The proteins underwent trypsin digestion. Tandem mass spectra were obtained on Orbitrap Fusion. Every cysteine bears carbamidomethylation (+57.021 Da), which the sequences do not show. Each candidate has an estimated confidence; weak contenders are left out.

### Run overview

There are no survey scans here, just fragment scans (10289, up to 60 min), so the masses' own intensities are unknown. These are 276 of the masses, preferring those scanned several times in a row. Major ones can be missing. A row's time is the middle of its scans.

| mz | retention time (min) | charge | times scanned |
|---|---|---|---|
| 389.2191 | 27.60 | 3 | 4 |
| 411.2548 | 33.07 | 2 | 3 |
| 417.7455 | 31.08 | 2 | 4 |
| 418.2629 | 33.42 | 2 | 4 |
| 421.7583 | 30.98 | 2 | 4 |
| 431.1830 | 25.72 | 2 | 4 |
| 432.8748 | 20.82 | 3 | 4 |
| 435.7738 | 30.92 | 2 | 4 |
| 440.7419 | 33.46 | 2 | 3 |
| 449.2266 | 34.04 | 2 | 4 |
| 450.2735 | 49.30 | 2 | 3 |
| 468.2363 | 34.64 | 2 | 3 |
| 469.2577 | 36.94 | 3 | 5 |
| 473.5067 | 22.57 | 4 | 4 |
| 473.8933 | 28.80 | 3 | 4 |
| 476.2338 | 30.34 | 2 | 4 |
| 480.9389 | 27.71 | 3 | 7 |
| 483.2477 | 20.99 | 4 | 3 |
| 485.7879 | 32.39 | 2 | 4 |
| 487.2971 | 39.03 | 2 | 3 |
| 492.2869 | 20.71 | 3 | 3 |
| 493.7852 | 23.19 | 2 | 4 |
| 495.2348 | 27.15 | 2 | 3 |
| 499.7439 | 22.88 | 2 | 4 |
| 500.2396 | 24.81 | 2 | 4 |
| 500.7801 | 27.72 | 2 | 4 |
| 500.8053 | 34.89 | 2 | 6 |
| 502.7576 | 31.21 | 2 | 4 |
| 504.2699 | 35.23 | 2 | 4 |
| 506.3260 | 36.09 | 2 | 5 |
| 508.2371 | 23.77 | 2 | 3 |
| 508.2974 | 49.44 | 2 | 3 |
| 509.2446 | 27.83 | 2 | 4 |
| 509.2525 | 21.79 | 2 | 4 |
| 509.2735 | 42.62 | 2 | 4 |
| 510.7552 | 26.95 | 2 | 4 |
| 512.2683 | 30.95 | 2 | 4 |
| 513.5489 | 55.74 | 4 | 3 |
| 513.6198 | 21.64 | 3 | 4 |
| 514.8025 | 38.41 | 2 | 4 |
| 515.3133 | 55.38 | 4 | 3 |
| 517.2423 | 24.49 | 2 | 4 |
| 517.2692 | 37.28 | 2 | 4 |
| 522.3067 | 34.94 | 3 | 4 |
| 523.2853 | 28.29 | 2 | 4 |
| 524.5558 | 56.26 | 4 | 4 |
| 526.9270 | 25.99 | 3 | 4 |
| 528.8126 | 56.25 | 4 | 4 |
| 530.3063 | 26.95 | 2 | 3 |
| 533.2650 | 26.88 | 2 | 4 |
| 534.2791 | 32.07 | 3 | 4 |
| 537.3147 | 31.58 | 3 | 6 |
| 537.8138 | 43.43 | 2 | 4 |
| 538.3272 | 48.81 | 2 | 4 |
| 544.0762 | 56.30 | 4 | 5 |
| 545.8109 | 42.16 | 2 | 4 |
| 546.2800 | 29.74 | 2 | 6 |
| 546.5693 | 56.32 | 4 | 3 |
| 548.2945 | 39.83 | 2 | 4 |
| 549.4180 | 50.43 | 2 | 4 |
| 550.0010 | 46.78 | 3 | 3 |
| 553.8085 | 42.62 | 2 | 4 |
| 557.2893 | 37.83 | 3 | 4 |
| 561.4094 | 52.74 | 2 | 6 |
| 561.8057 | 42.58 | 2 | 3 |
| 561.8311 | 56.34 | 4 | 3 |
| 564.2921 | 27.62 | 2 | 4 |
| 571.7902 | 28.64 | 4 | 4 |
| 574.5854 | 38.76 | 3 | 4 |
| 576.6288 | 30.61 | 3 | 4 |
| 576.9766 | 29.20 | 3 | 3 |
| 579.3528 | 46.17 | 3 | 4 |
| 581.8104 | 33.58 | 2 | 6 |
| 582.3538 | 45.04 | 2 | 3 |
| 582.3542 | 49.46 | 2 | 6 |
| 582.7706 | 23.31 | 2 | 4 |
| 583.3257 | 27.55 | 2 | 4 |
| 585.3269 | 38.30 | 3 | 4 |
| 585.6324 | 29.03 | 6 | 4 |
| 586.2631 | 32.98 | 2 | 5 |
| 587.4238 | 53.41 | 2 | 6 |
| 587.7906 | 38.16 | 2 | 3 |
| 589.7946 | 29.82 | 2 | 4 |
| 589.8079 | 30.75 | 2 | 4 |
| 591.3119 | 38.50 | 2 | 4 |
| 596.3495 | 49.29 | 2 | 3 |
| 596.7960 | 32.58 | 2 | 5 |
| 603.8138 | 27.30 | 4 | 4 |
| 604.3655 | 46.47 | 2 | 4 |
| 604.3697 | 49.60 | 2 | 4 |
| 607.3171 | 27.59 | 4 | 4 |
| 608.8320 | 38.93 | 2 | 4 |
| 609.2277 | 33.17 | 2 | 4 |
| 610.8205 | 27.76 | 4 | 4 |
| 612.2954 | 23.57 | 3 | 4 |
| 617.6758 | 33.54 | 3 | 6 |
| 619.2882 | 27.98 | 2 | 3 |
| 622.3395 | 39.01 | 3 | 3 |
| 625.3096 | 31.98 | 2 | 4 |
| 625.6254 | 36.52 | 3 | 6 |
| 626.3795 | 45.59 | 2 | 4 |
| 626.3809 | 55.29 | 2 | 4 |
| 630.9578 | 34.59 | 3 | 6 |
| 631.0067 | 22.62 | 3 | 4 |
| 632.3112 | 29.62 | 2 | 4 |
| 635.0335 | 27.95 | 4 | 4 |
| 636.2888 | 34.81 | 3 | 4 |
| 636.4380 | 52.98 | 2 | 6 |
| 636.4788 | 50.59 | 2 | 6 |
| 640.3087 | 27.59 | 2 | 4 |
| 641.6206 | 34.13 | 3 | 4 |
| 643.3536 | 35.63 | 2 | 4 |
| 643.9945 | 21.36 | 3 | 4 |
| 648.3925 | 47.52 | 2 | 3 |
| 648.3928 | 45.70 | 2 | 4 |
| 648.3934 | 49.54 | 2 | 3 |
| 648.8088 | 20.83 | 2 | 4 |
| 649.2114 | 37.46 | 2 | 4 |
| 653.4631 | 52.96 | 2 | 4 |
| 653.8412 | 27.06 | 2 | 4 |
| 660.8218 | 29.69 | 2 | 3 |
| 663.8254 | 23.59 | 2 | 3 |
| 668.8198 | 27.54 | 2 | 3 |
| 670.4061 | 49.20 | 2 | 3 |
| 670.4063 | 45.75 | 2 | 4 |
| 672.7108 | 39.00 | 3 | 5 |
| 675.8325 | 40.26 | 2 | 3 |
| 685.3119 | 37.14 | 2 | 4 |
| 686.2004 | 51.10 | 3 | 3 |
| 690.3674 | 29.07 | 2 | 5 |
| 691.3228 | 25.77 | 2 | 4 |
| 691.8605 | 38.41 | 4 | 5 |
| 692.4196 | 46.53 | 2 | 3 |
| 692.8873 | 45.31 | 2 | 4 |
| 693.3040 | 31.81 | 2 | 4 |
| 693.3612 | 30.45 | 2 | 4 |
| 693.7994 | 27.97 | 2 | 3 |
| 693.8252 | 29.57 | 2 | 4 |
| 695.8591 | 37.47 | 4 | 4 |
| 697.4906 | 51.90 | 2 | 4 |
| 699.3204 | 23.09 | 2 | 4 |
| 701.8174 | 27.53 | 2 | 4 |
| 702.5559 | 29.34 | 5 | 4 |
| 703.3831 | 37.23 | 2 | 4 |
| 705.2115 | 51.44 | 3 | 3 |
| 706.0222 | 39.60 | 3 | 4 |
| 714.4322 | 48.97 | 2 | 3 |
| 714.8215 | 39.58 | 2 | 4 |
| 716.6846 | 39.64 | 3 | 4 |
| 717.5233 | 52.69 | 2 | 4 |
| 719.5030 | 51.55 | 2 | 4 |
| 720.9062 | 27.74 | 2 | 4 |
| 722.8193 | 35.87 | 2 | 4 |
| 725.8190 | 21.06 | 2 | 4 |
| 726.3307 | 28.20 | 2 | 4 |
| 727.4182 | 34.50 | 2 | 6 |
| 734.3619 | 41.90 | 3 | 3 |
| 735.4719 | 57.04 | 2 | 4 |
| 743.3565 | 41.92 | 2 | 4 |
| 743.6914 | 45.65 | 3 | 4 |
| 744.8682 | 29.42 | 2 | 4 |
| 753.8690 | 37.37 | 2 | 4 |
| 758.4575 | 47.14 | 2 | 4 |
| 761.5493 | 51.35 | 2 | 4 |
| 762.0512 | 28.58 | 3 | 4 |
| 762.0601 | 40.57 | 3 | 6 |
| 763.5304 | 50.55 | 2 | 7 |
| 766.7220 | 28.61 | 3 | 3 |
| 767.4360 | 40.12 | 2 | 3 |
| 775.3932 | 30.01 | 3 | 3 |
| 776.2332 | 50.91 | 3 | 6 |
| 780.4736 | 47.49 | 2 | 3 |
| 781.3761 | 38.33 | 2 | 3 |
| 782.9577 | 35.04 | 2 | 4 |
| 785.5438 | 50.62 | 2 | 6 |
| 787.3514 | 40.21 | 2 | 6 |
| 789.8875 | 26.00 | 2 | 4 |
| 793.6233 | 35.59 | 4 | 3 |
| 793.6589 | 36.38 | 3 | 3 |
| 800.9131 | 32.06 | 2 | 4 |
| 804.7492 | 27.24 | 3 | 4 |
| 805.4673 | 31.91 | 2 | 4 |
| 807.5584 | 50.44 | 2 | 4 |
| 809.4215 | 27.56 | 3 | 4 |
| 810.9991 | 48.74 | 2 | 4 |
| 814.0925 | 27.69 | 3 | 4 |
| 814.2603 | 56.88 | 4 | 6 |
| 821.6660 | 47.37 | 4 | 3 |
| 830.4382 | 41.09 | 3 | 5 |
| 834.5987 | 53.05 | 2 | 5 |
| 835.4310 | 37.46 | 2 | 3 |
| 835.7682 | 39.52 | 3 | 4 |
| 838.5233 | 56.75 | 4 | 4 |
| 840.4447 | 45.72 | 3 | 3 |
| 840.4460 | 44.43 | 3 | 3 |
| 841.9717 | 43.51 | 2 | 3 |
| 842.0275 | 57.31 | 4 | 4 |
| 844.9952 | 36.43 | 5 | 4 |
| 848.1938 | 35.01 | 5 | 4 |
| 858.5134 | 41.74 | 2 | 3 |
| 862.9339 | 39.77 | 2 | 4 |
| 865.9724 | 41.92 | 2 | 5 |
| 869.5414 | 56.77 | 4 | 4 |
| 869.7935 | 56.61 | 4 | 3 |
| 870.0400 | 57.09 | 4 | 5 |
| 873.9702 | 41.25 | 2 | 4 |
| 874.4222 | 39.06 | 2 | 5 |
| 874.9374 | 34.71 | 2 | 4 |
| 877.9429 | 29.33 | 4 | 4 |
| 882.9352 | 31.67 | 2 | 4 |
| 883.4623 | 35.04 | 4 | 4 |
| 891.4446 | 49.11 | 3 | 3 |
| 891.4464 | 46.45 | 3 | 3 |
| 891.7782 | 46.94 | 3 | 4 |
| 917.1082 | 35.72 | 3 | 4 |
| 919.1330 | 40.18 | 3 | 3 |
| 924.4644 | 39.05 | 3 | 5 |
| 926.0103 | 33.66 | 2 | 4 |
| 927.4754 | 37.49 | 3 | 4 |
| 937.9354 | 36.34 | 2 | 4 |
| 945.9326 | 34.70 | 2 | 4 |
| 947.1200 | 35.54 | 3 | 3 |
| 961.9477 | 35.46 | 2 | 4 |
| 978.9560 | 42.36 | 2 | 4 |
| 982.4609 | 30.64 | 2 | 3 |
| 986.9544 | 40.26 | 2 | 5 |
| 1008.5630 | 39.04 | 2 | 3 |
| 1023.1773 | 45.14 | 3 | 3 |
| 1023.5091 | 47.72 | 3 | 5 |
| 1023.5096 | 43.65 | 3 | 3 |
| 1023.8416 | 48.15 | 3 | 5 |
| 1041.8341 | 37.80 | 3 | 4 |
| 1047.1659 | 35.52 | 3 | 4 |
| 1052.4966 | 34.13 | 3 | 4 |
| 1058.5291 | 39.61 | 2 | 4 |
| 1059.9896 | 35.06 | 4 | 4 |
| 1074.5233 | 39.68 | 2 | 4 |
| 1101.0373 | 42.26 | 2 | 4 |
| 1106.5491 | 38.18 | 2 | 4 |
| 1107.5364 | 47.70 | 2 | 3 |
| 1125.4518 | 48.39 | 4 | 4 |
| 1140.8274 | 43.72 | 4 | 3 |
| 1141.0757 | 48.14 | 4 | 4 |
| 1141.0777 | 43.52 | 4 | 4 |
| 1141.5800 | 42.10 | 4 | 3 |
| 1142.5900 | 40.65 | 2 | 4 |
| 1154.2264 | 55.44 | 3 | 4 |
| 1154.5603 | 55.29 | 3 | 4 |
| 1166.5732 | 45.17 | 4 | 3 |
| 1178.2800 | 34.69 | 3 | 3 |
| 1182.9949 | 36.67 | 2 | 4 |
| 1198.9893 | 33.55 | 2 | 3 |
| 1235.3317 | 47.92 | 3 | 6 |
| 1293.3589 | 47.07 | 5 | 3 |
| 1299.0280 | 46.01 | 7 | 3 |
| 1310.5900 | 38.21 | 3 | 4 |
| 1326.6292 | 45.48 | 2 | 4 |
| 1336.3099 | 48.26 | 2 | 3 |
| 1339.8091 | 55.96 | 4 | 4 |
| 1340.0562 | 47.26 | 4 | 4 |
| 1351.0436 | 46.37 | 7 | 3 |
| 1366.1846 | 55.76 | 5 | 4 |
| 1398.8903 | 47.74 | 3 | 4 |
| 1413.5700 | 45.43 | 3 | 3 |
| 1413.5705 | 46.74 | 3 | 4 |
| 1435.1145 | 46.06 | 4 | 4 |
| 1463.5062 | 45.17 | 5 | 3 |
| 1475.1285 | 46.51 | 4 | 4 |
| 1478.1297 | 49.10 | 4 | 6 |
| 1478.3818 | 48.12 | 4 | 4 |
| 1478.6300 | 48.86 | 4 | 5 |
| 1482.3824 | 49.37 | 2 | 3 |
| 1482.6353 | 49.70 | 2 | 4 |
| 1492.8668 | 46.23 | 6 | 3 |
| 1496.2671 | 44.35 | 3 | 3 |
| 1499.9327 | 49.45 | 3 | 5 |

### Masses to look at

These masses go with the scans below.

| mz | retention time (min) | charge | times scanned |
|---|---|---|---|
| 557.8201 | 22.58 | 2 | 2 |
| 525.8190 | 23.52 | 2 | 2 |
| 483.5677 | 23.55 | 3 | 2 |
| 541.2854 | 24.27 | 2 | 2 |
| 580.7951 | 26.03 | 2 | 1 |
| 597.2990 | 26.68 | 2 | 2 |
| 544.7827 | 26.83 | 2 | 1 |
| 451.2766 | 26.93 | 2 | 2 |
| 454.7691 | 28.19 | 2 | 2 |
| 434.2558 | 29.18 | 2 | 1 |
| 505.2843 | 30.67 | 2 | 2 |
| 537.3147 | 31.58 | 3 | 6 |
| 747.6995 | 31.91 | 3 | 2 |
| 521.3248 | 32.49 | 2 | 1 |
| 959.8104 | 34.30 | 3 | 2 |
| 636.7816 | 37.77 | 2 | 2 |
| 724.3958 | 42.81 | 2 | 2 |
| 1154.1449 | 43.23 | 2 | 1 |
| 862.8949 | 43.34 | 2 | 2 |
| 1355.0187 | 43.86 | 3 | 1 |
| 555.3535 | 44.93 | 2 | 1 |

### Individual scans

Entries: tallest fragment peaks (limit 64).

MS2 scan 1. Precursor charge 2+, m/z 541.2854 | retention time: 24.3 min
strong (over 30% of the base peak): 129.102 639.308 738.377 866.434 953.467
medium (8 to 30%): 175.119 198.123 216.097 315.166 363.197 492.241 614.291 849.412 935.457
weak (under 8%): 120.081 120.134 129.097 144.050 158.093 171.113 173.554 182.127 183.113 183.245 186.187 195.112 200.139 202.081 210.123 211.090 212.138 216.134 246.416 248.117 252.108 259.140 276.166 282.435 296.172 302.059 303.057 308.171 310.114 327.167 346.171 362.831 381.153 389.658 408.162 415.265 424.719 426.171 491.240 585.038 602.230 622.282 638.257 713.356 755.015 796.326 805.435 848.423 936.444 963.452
Matches:
1. KSQVFESTR (0.99)
Explained peaks:
- 953.467: y8
- 639.308: y5
- 738.377: y6
- 866.434: y7
- 363.197: y3
- 492.241: y4
- 175.119: y1
- 216.097: internal SQ
- 849.412: y7-NH3
- 935.457: y8-H2O
- 198.123: b2-H2O
- 315.166: internal SQV
- 936.444: y8-NH3
- 424.719: y7-H2O^2
- 848.423: y7-H2O
- 216.134: b2
- 259.140: y2-NH3
- 622.282: y5-NH3
- 276.166: y2
- 158.093: y1-NH3
- 120.081: immonium F
- 346.171: y3-NH3
- 327.167: b3-NH3
Likely interfering peptide: HNSSPDTGLVGDHASK [z=3] - b2 252.108, b4 426.171, y6 614.291, y7 713.356, b8 796.326

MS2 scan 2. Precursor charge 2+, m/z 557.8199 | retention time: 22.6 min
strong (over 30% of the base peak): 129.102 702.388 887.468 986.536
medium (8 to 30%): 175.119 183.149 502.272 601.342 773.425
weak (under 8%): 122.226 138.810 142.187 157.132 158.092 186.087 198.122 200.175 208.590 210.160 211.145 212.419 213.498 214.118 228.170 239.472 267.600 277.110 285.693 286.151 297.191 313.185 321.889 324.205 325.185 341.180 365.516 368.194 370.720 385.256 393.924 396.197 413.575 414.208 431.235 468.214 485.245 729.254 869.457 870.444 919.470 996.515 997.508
Matches:
1. KVNATVAQQR (0.99)
Explained peaks:
- 887.468: y8
- 702.388: y6
- 986.536: y9
- 773.425: y7
- 601.342: y5
- 502.272: y4
- 175.119: y1
- 870.444: y8-NH3
- 286.151: y2-NH3
- 210.160: b2-H2O
- 158.092: y1-NH3
- 228.170: b2
- 431.235: y3
- 200.175: a2
- 869.457: y8-H2O
- 325.185: b3-NH3
- 485.245: y4-NH3
- 324.205: b3-H2O
- 186.087: internal NA
- 414.208: y3-NH3
- 211.145: b2-NH3
- 214.118: internal VN

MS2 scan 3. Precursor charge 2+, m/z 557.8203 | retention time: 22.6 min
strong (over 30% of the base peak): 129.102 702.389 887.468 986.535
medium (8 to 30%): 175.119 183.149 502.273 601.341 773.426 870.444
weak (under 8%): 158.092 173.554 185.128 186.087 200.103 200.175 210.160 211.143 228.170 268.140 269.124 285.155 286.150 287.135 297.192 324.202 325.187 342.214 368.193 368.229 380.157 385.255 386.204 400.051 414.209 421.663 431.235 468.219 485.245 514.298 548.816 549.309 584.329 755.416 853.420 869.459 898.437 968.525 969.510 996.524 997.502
The same precursor as scan 2 and at about the same time. The peaks in common include that scan's y1, y3, y4, y5, y6, y7, y8 and y9.
Matches:
1. KVNATVAQQR (0.99)
Explained peaks:
- 887.468: y8
- 986.535: y9
- 702.389: y6
- 773.426: y7
- 502.273: y4
- 601.341: y5
- 175.119: y1
- 870.444: y8-NH3
- 210.160: b2-H2O
- 286.150: y2-NH3
- 228.170: b2
- 269.124: internal NAT-H2O
- 869.459: y8-H2O
- 158.092: y1-NH3
- 969.510: y9-NH3
- 431.235: y3
- 414.209: y3-NH3
- 211.143: b2-NH3
- 200.175: a2
- 325.187: b3-NH3
- 324.202: b3-H2O
- 549.309: precursor-NH3^2
- 186.087: internal NA
- 755.416: y7-H2O
- 548.816: precursor-H2O^2
- 485.245: y4-NH3
- 386.204: internal VNAT
- 342.214: b3
- 514.298: b5
- 285.155: internal VNA
- 968.525: y9-H2O
- 200.103: internal AQ
- 287.135: internal NAT

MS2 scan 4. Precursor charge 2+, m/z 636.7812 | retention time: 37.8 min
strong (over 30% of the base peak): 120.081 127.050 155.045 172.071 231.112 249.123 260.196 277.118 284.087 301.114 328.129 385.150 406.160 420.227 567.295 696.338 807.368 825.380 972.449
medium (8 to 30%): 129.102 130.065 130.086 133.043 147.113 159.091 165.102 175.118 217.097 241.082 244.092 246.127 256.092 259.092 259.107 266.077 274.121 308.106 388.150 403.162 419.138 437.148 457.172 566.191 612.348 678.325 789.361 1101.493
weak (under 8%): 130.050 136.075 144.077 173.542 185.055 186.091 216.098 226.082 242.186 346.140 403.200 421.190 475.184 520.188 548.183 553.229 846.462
Matches:
1. GNEFEEFCLK (0.99)
Explained peaks:
- 172.071: b2
- 120.081: immonium F
- 825.380: y6
- 420.227: y3
- 567.295: y4
- 155.045: b2-NH3
- 696.338: y5
- 284.087: b3-NH3
- 972.449: y7
- 260.196: y2
- 301.114: b3
- 406.160: internal EFE
- 249.123: internal EF-CO
- 277.118: internal EF
- 807.368: y6-H2O
- 147.113: y1
- 308.106: internal FC
- 129.102: y1-H2O
- 133.043: immonium C(cam)
- 259.092: internal EE
- 246.127: internal CL-CO
- 388.150: internal EFE-H2O
- 437.148: internal EFC
- 678.325: y5-H2O
- 419.138: internal EFC-H2O
- 130.086: y1-NH3
- 274.121: internal CL
- 259.107: internal EF-H2O
- 1101.493: y8
- 241.082: internal EE-H2O
- 566.191: internal EEFC
- 244.092: internal NE
- 403.200: y3-NH3
- 553.229: internal FEEF
- 144.077: a2
- 226.082: internal NE-H2O
- 421.190: internal FCL
- 242.186: y2-H2O
- 216.098: internal NE-CO

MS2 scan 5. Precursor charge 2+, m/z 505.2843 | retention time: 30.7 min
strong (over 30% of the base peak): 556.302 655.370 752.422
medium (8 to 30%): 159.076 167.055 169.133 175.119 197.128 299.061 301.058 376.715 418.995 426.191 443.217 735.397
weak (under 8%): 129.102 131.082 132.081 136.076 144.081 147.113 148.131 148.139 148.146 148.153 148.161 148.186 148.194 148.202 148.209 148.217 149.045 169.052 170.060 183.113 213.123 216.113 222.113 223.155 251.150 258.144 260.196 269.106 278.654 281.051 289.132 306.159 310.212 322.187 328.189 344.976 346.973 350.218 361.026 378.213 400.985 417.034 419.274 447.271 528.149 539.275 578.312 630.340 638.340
Matches:
1. TGVPVLHMR (0.99)
Explained peaks:
- 752.422: y6
- 556.302: y4
- 655.370: y5
- 169.133: internal VP-CO
- 159.076: b2
- 376.715: y6^2
- 443.217: y3
- 197.128: internal VP
- 175.119: y1
- 735.397: y6-NH3
- 426.191: y3-NH3
- 447.271: internal PVLH
- 251.150: internal LH
- 131.082: a2
- 306.159: y2
- 539.275: y4-NH3
- 578.312: internal PVLHM
- 258.144: b3
- 278.654: y4^2
- 269.106: internal HM
- 328.189: y5^2
- 310.212: internal PVL
- 638.340: y5-NH3
- 350.218: internal VLH
- 223.155: internal LH-CO
- 289.132: y2-NH3

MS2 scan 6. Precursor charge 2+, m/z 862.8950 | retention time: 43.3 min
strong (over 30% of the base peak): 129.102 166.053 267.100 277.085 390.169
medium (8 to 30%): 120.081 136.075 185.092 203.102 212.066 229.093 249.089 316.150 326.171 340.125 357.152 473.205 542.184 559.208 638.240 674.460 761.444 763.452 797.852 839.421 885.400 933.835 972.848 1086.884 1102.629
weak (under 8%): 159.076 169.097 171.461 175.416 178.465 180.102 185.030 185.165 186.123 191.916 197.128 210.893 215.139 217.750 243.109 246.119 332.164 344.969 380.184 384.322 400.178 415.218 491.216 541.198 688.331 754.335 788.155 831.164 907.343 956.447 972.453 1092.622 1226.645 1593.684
Matches:
1. NNQSDIVNAIM[+15.9949]ELTM[+15.9949] (0.99)
Explained peaks:
- 267.100: y2
- 166.053: y1
- 390.169: internal IM[+15.9949]E
- 203.102: y2-CH4SO
- 249.089: y2-H2O
- 229.093: b2
- 559.208: b5
- 357.152: b3
- 542.184: b5-NH3
- 340.125: b3-NH3
- 316.150: internal SDI
- 212.066: b2-NH3
- 885.400: b8
- 491.216: y4-H2O
- 332.164: internal AIM[+15.9949]
- 754.335: b7-NH3
- 415.218: internal SDIV
- 541.198: b5-H2O
- 956.447: b9
- 380.184: y3

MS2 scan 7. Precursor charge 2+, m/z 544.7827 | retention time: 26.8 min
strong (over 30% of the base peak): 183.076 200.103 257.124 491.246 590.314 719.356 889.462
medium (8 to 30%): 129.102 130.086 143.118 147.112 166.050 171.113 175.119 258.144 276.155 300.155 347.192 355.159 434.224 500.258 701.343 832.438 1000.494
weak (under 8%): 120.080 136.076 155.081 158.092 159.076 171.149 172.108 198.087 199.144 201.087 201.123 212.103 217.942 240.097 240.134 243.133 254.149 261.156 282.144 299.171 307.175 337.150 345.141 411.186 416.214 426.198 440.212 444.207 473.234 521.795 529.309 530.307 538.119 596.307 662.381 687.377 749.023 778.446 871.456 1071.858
Matches:
1. AQGIEVGSAEK (0.99)
Explained peaks:
- 889.462: y9
- 491.246: y5
- 200.103: b2
- 257.124: b3
- 183.076: b2-NH3
- 719.356: y7
- 590.314: y6
- 434.224: y4
- 701.343: y7-H2O
- 129.102: y1-H2O
- 258.144: y2-H2O
- 147.112: y1
- 300.155: internal GIE
- 276.155: y2
- 832.438: y8
- 500.258: y10-H2O^2
- 143.118: internal GI-CO
- 171.113: internal GI
- 347.192: y3
- 130.086: y1-NH3
- 1000.494: y10-NH3
- 240.097: b3-NH3
- 416.214: y4-H2O
- 243.133: internal IE
- 172.108: a2
- 299.171: internal QGI
- 871.456: y9-H2O
- 473.234: y5-H2O
- 201.087: internal AE
- 159.076: internal SA
- 282.144: internal GIE-H2O
- 345.141: internal GSAE

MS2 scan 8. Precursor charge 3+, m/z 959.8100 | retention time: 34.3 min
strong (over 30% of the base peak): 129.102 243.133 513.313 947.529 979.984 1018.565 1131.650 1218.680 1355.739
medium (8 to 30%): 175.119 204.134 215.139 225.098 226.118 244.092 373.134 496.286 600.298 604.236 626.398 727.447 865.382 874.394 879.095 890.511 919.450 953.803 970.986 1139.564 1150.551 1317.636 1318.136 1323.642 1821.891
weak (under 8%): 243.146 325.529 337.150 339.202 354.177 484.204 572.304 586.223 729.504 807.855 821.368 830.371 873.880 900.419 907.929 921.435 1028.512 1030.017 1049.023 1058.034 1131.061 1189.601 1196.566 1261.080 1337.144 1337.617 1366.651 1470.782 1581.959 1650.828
Matches:
1. KNEEVYGVHSTYDHSLAGYTLPLQR (0.99)
Explained peaks:
- 1018.565: y9
- 947.529: y8
- 1218.680: y11
- 513.313: y4
- 1131.650: y10
- 979.984: y17^2
- 1355.739: y12
- 1139.564: y20^2
- 727.447: y6
- 890.511: y7
- 1318.136: y23^2
- 175.119: y1
- 373.134: internal NEE
- 215.139: internal TL
- 496.286: y4-NH3
- 919.450: b8
- 226.118: b2-NH3
- 244.092: internal NE
- 225.098: internal HS
- 865.382: b15-NH3^2
- 953.803: precursor-H2O^3
- 626.398: y5
- 600.298: b5
- 879.095: y23^3
- 970.986: y17-H2O^2
- 830.371: b14^2
- 243.146: b2
- 1058.034: y19^2
- 1366.651: y24-NH3^2
- 354.177: b3-H2O
- 572.304: a5
- 339.202: internal PLQ
- 1049.023: y19-H2O^2
- 821.368: b14-H2O^2
- 484.204: b4-NH3
- 873.880: b15^2

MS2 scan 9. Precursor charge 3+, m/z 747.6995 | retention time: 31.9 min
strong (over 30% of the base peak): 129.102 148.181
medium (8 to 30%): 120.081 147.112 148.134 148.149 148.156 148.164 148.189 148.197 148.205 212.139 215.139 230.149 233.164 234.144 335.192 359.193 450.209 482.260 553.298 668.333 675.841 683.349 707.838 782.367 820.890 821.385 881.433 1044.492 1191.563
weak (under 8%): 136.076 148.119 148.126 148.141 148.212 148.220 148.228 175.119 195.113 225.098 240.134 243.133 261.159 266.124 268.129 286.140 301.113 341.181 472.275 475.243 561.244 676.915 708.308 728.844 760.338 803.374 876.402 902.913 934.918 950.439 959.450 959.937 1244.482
Matches:
1. TKEIEPSHQFYVNDAFTSK (0.99)
Explained peaks:
- 129.102: y1-H2O
- 120.081: immonium F
- 230.149: b2
- 335.192: y3
- 234.144: y2
- 359.193: b3
- 553.298: y5
- 1191.563: y10
- 482.260: y4
- 881.433: y8
- 821.385: y14^2 iso1
- 450.209: internal PSHQ
- 782.367: y7
- 1044.492: y9
- 147.112: y1
- 212.139: b2-H2O
- 820.890: y14^2
- 728.844: y12^2
- 760.338: internal PSHQFY
- 136.076: immonium Y
- 876.402: y15-H2O^2
- 472.275: b4
- 341.181: b3-H2O
- 301.113: internal NDA

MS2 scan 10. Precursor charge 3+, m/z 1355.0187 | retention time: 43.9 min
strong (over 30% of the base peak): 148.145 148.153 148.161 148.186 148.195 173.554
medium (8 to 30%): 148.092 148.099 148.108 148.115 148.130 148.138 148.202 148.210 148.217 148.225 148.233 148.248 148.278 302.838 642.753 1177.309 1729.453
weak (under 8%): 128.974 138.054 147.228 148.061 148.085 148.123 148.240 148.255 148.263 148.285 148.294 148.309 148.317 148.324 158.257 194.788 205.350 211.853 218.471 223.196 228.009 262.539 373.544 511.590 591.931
Matches: no reliable match

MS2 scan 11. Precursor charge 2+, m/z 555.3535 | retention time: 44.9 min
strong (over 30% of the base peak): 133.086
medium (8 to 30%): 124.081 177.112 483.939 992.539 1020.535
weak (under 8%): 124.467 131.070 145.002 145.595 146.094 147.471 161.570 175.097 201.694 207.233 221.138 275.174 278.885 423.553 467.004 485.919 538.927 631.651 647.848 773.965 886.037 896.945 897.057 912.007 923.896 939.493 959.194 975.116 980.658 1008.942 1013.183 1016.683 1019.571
Matches: none found

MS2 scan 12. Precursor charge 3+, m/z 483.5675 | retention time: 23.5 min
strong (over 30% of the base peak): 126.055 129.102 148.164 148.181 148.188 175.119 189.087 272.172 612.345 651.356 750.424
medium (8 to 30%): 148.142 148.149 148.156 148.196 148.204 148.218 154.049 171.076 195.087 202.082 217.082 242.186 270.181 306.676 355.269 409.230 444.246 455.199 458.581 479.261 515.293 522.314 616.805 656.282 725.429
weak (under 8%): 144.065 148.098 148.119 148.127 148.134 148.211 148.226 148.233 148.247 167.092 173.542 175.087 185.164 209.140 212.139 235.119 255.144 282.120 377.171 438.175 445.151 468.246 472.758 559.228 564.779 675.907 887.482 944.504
Matches:
1. SESNSGHVELHPR (0.99)
Explained peaks:
- 750.424: y6
- 651.356: y5
- 189.087: a2
- 272.172: y2
- 175.119: y1
- 522.314: y4
- 217.082: b2
- 409.230: y3
- 479.261: internal HVEL
- 444.246: y7^2
- 616.805: y11^2
- 944.504: y8
- 282.120: internal SGH
- 887.482: y7
- 255.144: y2-NH3
- 472.758: y8^2
- 564.779: y10-NH3^2

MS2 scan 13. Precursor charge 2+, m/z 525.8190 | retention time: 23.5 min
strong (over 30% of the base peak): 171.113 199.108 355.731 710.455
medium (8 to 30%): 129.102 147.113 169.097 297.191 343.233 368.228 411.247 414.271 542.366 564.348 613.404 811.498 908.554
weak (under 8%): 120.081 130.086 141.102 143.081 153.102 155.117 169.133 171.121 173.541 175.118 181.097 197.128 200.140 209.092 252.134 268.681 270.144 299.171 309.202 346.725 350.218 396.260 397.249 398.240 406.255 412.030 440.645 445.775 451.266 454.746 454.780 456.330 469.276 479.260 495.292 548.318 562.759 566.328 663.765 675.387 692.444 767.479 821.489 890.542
Matches:
1. AAPTPAKVPAK (0.99)
Explained peaks:
- 710.455: y7
- 171.113: internal PT-CO
- 355.731: y7^2
- 199.108: internal PT
- 414.271: y4
- 147.113: y1
- 129.102: y1-H2O
- 297.191: y3-H2O
- 542.366: y5
- 811.498: y8
- 908.554: y9
- 613.404: y6
- 169.097: internal AP
- 564.348: internal PAKVPA
- 130.086: y1-NH3
- 143.081: b2
- 454.780: y9^2
- 181.097: internal PT-H2O
- 406.255: y8^2
- 270.144: internal APT
- 197.128: internal VP
- 495.292: internal PTPAK
- 141.102: internal AP-CO
- 169.133: internal VP-CO
- 445.775: y9-H2O^2
- 890.542: y9-H2O
- 200.140: y2-H2O
- 396.260: y4-H2O
- 398.240: internal TPAK
- 252.134: internal APT-H2O

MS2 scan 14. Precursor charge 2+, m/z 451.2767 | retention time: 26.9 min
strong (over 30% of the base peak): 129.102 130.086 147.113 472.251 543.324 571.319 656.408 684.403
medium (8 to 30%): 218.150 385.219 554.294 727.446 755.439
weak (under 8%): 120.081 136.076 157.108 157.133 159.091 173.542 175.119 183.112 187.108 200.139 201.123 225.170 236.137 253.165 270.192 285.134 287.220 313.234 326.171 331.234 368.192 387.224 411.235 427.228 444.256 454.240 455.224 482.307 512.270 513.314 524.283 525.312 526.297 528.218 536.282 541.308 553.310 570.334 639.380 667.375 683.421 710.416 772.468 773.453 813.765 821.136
Matches:
1. RLDSVIAK (0.99)
Explained peaks:
- 571.319: b5
- 656.408: a6
- 543.324: a5
- 472.251: b4
- 684.403: b6
- 129.102: y1-H2O
- 147.113: y1
- 130.086: y1-NH3
- 218.150: y2
- 385.219: b3
- 727.446: a7
- 755.439: b7
- 554.294: b5-NH3
- 553.310: b5-H2O
- 200.139: y2-H2O
- 454.240: b4-H2O
- 201.123: y2-NH3
- 455.224: b4-NH3
- 667.375: b6-NH3
- 368.192: b3-NH3
- 444.256: a4
- 331.234: y3
- 270.192: b2
- 253.165: b2-NH3
- 187.108: internal SV

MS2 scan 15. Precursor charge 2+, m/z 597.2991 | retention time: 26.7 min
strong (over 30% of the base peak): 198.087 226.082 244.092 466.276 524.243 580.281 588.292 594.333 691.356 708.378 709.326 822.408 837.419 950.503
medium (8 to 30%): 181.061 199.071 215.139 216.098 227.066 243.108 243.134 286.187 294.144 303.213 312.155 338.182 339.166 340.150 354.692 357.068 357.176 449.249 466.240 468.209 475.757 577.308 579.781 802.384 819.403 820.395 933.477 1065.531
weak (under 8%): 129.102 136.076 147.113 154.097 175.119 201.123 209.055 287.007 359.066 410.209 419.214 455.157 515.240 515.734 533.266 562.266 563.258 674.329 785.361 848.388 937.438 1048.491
Matches:
1. QDLENQYRK (0.99)
Explained peaks:
- 708.378: y5
- 837.419: y6
- 950.503: y7
- 226.082: b2-H2O
- 588.292: precursor-H2O^2
- 244.092: b2
- 524.243: b8^2
- 594.333: y4
- 466.276: y3
- 691.356: y5-NH3
- 1065.531: y8
- 820.395: y6-NH3
- 303.213: y2
- 227.066: b2-NH3
- 819.403: y6-H2O
- 340.150: b3-NH3
- 357.176: b3
- 243.134: internal LE
- 339.166: b3-H2O
- 449.249: y3-NH3
- 215.139: internal LE-CO
- 933.477: y7-NH3
- 475.757: y7^2
- 468.209: b4-H2O
- 354.692: y5^2
- 216.098: a2
- 286.187: y2-NH3
- 577.308: y4-NH3
- 243.108: internal NQ
- 136.076: immonium Y
- 129.102: y1-H2O
- 410.209: y6-H2O^2
- 515.240: b8-H2O^2
- 147.113: y1
- 533.266: y8^2
- 419.214: y6^2
- 515.734: b8-NH3^2

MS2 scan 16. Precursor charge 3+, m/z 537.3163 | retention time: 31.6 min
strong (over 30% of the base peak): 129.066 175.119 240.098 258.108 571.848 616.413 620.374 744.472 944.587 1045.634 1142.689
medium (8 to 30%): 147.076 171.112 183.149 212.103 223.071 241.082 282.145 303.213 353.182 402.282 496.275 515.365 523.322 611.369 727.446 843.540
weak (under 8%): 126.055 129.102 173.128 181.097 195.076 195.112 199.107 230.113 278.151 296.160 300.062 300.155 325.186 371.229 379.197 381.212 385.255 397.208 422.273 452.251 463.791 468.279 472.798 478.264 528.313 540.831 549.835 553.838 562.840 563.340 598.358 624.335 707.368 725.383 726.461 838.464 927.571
Matches:
1. EQLPPTTVQTIVKR (0.99)
Explained peaks:
- 620.374: y11^2
- 240.098: b2-H2O
- 744.472: y6
- 1142.689: y10
- 571.848: y10^2
- 258.108: b2
- 944.587: y8
- 1045.634: y9
- 616.413: y5
- 175.119: y1
- 843.540: y7
- 402.282: y3
- 515.365: y4
- 241.082: b2-NH3
- 523.322: y9^2
- 611.369: y11-H2O^2
- 171.112: internal PT-CO
- 727.446: y6-NH3
- 353.182: b3-H2O
- 282.145: internal PTT-H2O
- 303.213: y2
- 496.275: internal PPTTV
- 181.097: internal PT-H2O
- 199.107: internal PT
- 472.798: y8^2
- 296.160: internal PPT
- 563.340: y10-NH3^2
- 624.335: internal PPTTVQ
- 195.112: internal PP
- 562.840: y10-H2O^2
- 300.155: internal PTT
- 463.791: y8-H2O^2
- 726.461: y6-H2O
- 397.208: internal PPTT
- 422.273: y7^2
- 278.151: internal PPT-H2O
- 230.113: a2
- 385.255: y3-NH3

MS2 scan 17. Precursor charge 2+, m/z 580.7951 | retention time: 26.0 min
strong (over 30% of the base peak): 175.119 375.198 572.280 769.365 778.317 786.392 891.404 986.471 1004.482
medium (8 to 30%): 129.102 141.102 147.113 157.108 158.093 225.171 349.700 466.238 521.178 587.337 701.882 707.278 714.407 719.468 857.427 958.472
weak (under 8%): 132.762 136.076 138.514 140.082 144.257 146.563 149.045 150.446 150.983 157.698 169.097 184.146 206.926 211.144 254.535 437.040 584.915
Matches:
1. RLLAGCDAER (0.99)
Explained peaks:
- 786.392: b7
- 175.119: y1
- 375.198: y3
- 572.280: precursor-NH3^2
- 891.404: y8
- 769.365: b7-NH3
- 778.317: y7
- 1004.482: y9
- 986.471: b9
- 157.108: y1-H2O
- 158.093: y1-NH3
- 707.278: y6
- 958.472: a9
- 857.427: b8

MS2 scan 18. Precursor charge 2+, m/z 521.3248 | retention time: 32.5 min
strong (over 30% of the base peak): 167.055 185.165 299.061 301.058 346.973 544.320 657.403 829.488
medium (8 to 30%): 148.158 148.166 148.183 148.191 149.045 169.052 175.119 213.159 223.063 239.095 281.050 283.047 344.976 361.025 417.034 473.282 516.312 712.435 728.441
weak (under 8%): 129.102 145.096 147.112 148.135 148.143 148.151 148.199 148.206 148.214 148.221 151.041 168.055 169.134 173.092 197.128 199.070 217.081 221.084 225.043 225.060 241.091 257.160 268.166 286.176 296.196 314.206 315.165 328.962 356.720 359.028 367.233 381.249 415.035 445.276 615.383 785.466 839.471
Matches:
1. LVTAIAAQVR (0.99)
Explained peaks:
- 829.488: y8
- 185.165: a2
- 544.320: y5
- 657.403: y6
- 728.441: y7
- 213.159: b2
- 473.282: y4
- 175.119: y1
- 268.166: internal TAI-H2O
- 296.196: b3-H2O
- 314.206: b3
- 367.233: b4-H2O
- 257.160: y2-NH3
- 286.176: internal TAI

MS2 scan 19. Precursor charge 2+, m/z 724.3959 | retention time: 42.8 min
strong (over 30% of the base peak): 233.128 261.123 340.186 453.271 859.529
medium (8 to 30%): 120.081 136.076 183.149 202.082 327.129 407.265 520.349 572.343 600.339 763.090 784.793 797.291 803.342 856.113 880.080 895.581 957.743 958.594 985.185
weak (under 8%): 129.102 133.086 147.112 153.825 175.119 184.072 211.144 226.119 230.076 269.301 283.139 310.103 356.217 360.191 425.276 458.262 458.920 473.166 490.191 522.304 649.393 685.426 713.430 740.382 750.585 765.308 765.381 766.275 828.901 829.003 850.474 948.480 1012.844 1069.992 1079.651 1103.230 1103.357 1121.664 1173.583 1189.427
Matches:
1. NDPYVPLELFLK (0.99)
Explained peaks:
- 859.529: y7
- 340.186: internal PLE
- 453.271: internal PLEL
- 600.339: internal PLELF
- 958.594: y8
- 327.129: b3
- 136.076: immonium Y
- 407.265: y3
- 520.349: y4
- 202.082: a2
- 120.081: immonium F
- 230.076: b2
- 147.112: y1
- 1121.664: y9
- 649.393: y5
- 129.102: y1-H2O
- 310.103: b3-NH3
- 360.191: internal PYV
- 490.191: b4
- 473.166: b4-NH3
- 356.217: internal LEL

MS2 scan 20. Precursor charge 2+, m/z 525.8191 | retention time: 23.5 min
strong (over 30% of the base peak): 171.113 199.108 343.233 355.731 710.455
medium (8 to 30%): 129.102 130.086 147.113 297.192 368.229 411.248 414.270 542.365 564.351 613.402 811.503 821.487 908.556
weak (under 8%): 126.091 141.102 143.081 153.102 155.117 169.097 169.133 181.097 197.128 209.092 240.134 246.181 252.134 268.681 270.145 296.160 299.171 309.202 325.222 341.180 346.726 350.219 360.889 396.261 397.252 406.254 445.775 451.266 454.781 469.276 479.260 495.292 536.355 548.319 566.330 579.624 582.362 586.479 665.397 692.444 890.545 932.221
Same precursor as scan 13 and at about the same time. The peaks in common include scan 13's y5, y6, y7, y7^2, y8, y8^2, y9 and y9^2.
Matches:
1. AAPTPAKVPAK (0.99)
Explained peaks:
- 710.455: y7
- 171.113: internal PT-CO
- 355.731: y7^2
- 199.108: internal PT
- 414.270: y4
- 147.113: y1
- 613.402: y6
- 129.102: y1-H2O
- 908.556: y9
- 811.503: y8
- 542.365: y5
- 297.192: y3-H2O
- 564.351: internal PAKVPA
- 130.086: y1-NH3
- 143.081: b2
- 169.097: internal AP
- 141.102: internal AP-CO
- 454.781: y9^2
- 181.097: internal PT-H2O
- 406.254: y8^2
- 270.145: internal APT
- 240.134: b3
- 396.261: y4-H2O
- 169.133: internal VP-CO
- 197.128: internal VP
- 495.292: internal PTPAK
- 252.134: internal APT-H2O
- 341.180: b4
- 890.545: y9-H2O
- 296.160: internal PTP
- 325.222: internal KVP
- 445.775: y9-H2O^2

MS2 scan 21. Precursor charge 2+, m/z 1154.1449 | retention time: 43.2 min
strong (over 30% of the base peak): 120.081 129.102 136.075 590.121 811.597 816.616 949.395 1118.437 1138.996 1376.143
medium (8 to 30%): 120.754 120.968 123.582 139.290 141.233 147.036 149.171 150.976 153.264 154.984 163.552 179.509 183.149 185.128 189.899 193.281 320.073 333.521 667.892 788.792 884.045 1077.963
Matches: no confident match

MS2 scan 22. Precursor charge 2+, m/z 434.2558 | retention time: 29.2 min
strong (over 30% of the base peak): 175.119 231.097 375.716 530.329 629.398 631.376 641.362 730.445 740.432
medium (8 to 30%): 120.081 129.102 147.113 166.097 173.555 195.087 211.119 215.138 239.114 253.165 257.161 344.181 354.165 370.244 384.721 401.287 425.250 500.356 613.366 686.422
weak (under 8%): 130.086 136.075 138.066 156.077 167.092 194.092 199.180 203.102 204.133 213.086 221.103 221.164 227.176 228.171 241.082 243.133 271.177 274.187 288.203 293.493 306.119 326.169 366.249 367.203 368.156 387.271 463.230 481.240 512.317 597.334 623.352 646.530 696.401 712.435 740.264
Matches:
1. HTEILRV (0.99)
Explained peaks:
- 730.445: y6
- 629.398: y5
- 375.716: b6^2
- 500.356: y4
- 239.114: b2
- 257.161: y2-NH3
- 211.119: a2
- 425.250: precursor-H2O^2
- 344.181: internal TEI
- 370.244: y3-NH3
- 512.317: internal EILR
- 712.435: y6-H2O
- 387.271: y3
- 326.169: internal TEI-H2O
- 274.187: y2
- 367.203: b6-NH3^2
- 463.230: b4-H2O
- 368.156: b3
- 481.240: b4
- 221.103: b2-H2O

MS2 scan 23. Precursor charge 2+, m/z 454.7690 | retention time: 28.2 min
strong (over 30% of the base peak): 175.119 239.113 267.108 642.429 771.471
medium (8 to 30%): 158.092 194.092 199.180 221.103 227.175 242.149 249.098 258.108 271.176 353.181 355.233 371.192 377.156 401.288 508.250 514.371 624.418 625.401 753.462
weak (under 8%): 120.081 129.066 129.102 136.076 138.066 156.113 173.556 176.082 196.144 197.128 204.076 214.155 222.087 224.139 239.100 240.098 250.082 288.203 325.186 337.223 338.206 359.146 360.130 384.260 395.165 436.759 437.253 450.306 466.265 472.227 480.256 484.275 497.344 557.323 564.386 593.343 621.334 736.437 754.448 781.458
Matches:
1. HEQLLIR (0.99)
Explained peaks:
- 771.471: y6
- 642.429: y5
- 175.119: y1
- 239.113: a2
- 267.108: b2
- 514.371: y4
- 249.098: b2-H2O
- 371.192: internal EQL
- 377.156: b3-H2O
- 258.108: internal EQ
- 271.176: y2-NH3
- 508.250: b4
- 353.181: internal EQL-H2O
- 401.288: y3
- 753.462: y6-H2O
- 625.401: y5-NH3
- 227.175: internal LL
- 242.149: internal QL
- 355.233: internal QLL
- 158.092: y1-NH3
- 199.180: internal LL-CO
- 288.203: y2
- 384.260: y3-NH3
- 395.165: b3
- 240.098: internal EQ-H2O
- 621.334: b5
- 214.155: internal QL-CO
- 484.275: internal EQLL
- 754.448: y6-NH3
- 497.344: y4-NH3
- 480.256: a4
- 593.343: a5

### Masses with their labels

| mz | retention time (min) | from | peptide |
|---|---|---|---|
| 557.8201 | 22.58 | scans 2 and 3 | KVNATVAQQR |
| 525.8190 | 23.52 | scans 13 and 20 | AAPTPAKVPAK |
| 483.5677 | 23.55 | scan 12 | SESNSGHVELHPR |
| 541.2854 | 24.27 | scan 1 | KSQVFESTR |
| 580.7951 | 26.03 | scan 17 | RLLAGCDAER |
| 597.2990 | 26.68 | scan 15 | QDLENQYRK |
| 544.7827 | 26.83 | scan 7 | AQGIEVGSAEK |
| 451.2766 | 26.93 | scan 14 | RLDSVIAK |
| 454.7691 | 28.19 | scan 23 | HEQLLIR |
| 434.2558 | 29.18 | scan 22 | HTEILRV |
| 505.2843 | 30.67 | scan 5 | TGVPVLHMR |
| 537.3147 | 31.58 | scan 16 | EQLPPTTVQTIVKR |
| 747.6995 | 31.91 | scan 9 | TKEIEPSHQFYVNDAFTSK |
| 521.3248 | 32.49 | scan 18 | LVTAIAAQVR |
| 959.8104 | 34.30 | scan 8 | KNEEVYGVHSTYDHSLAGYTLPLQR |
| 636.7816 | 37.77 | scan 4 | GNEFEEFCLK |
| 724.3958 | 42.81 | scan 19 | NDPYVPLELFLK |
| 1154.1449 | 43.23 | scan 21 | unlabelled |
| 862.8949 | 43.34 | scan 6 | NNQSDIVNAIM[+15.9949]ELTM[+15.9949] |
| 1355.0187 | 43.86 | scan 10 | unlabelled |
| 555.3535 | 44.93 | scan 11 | unlabelled |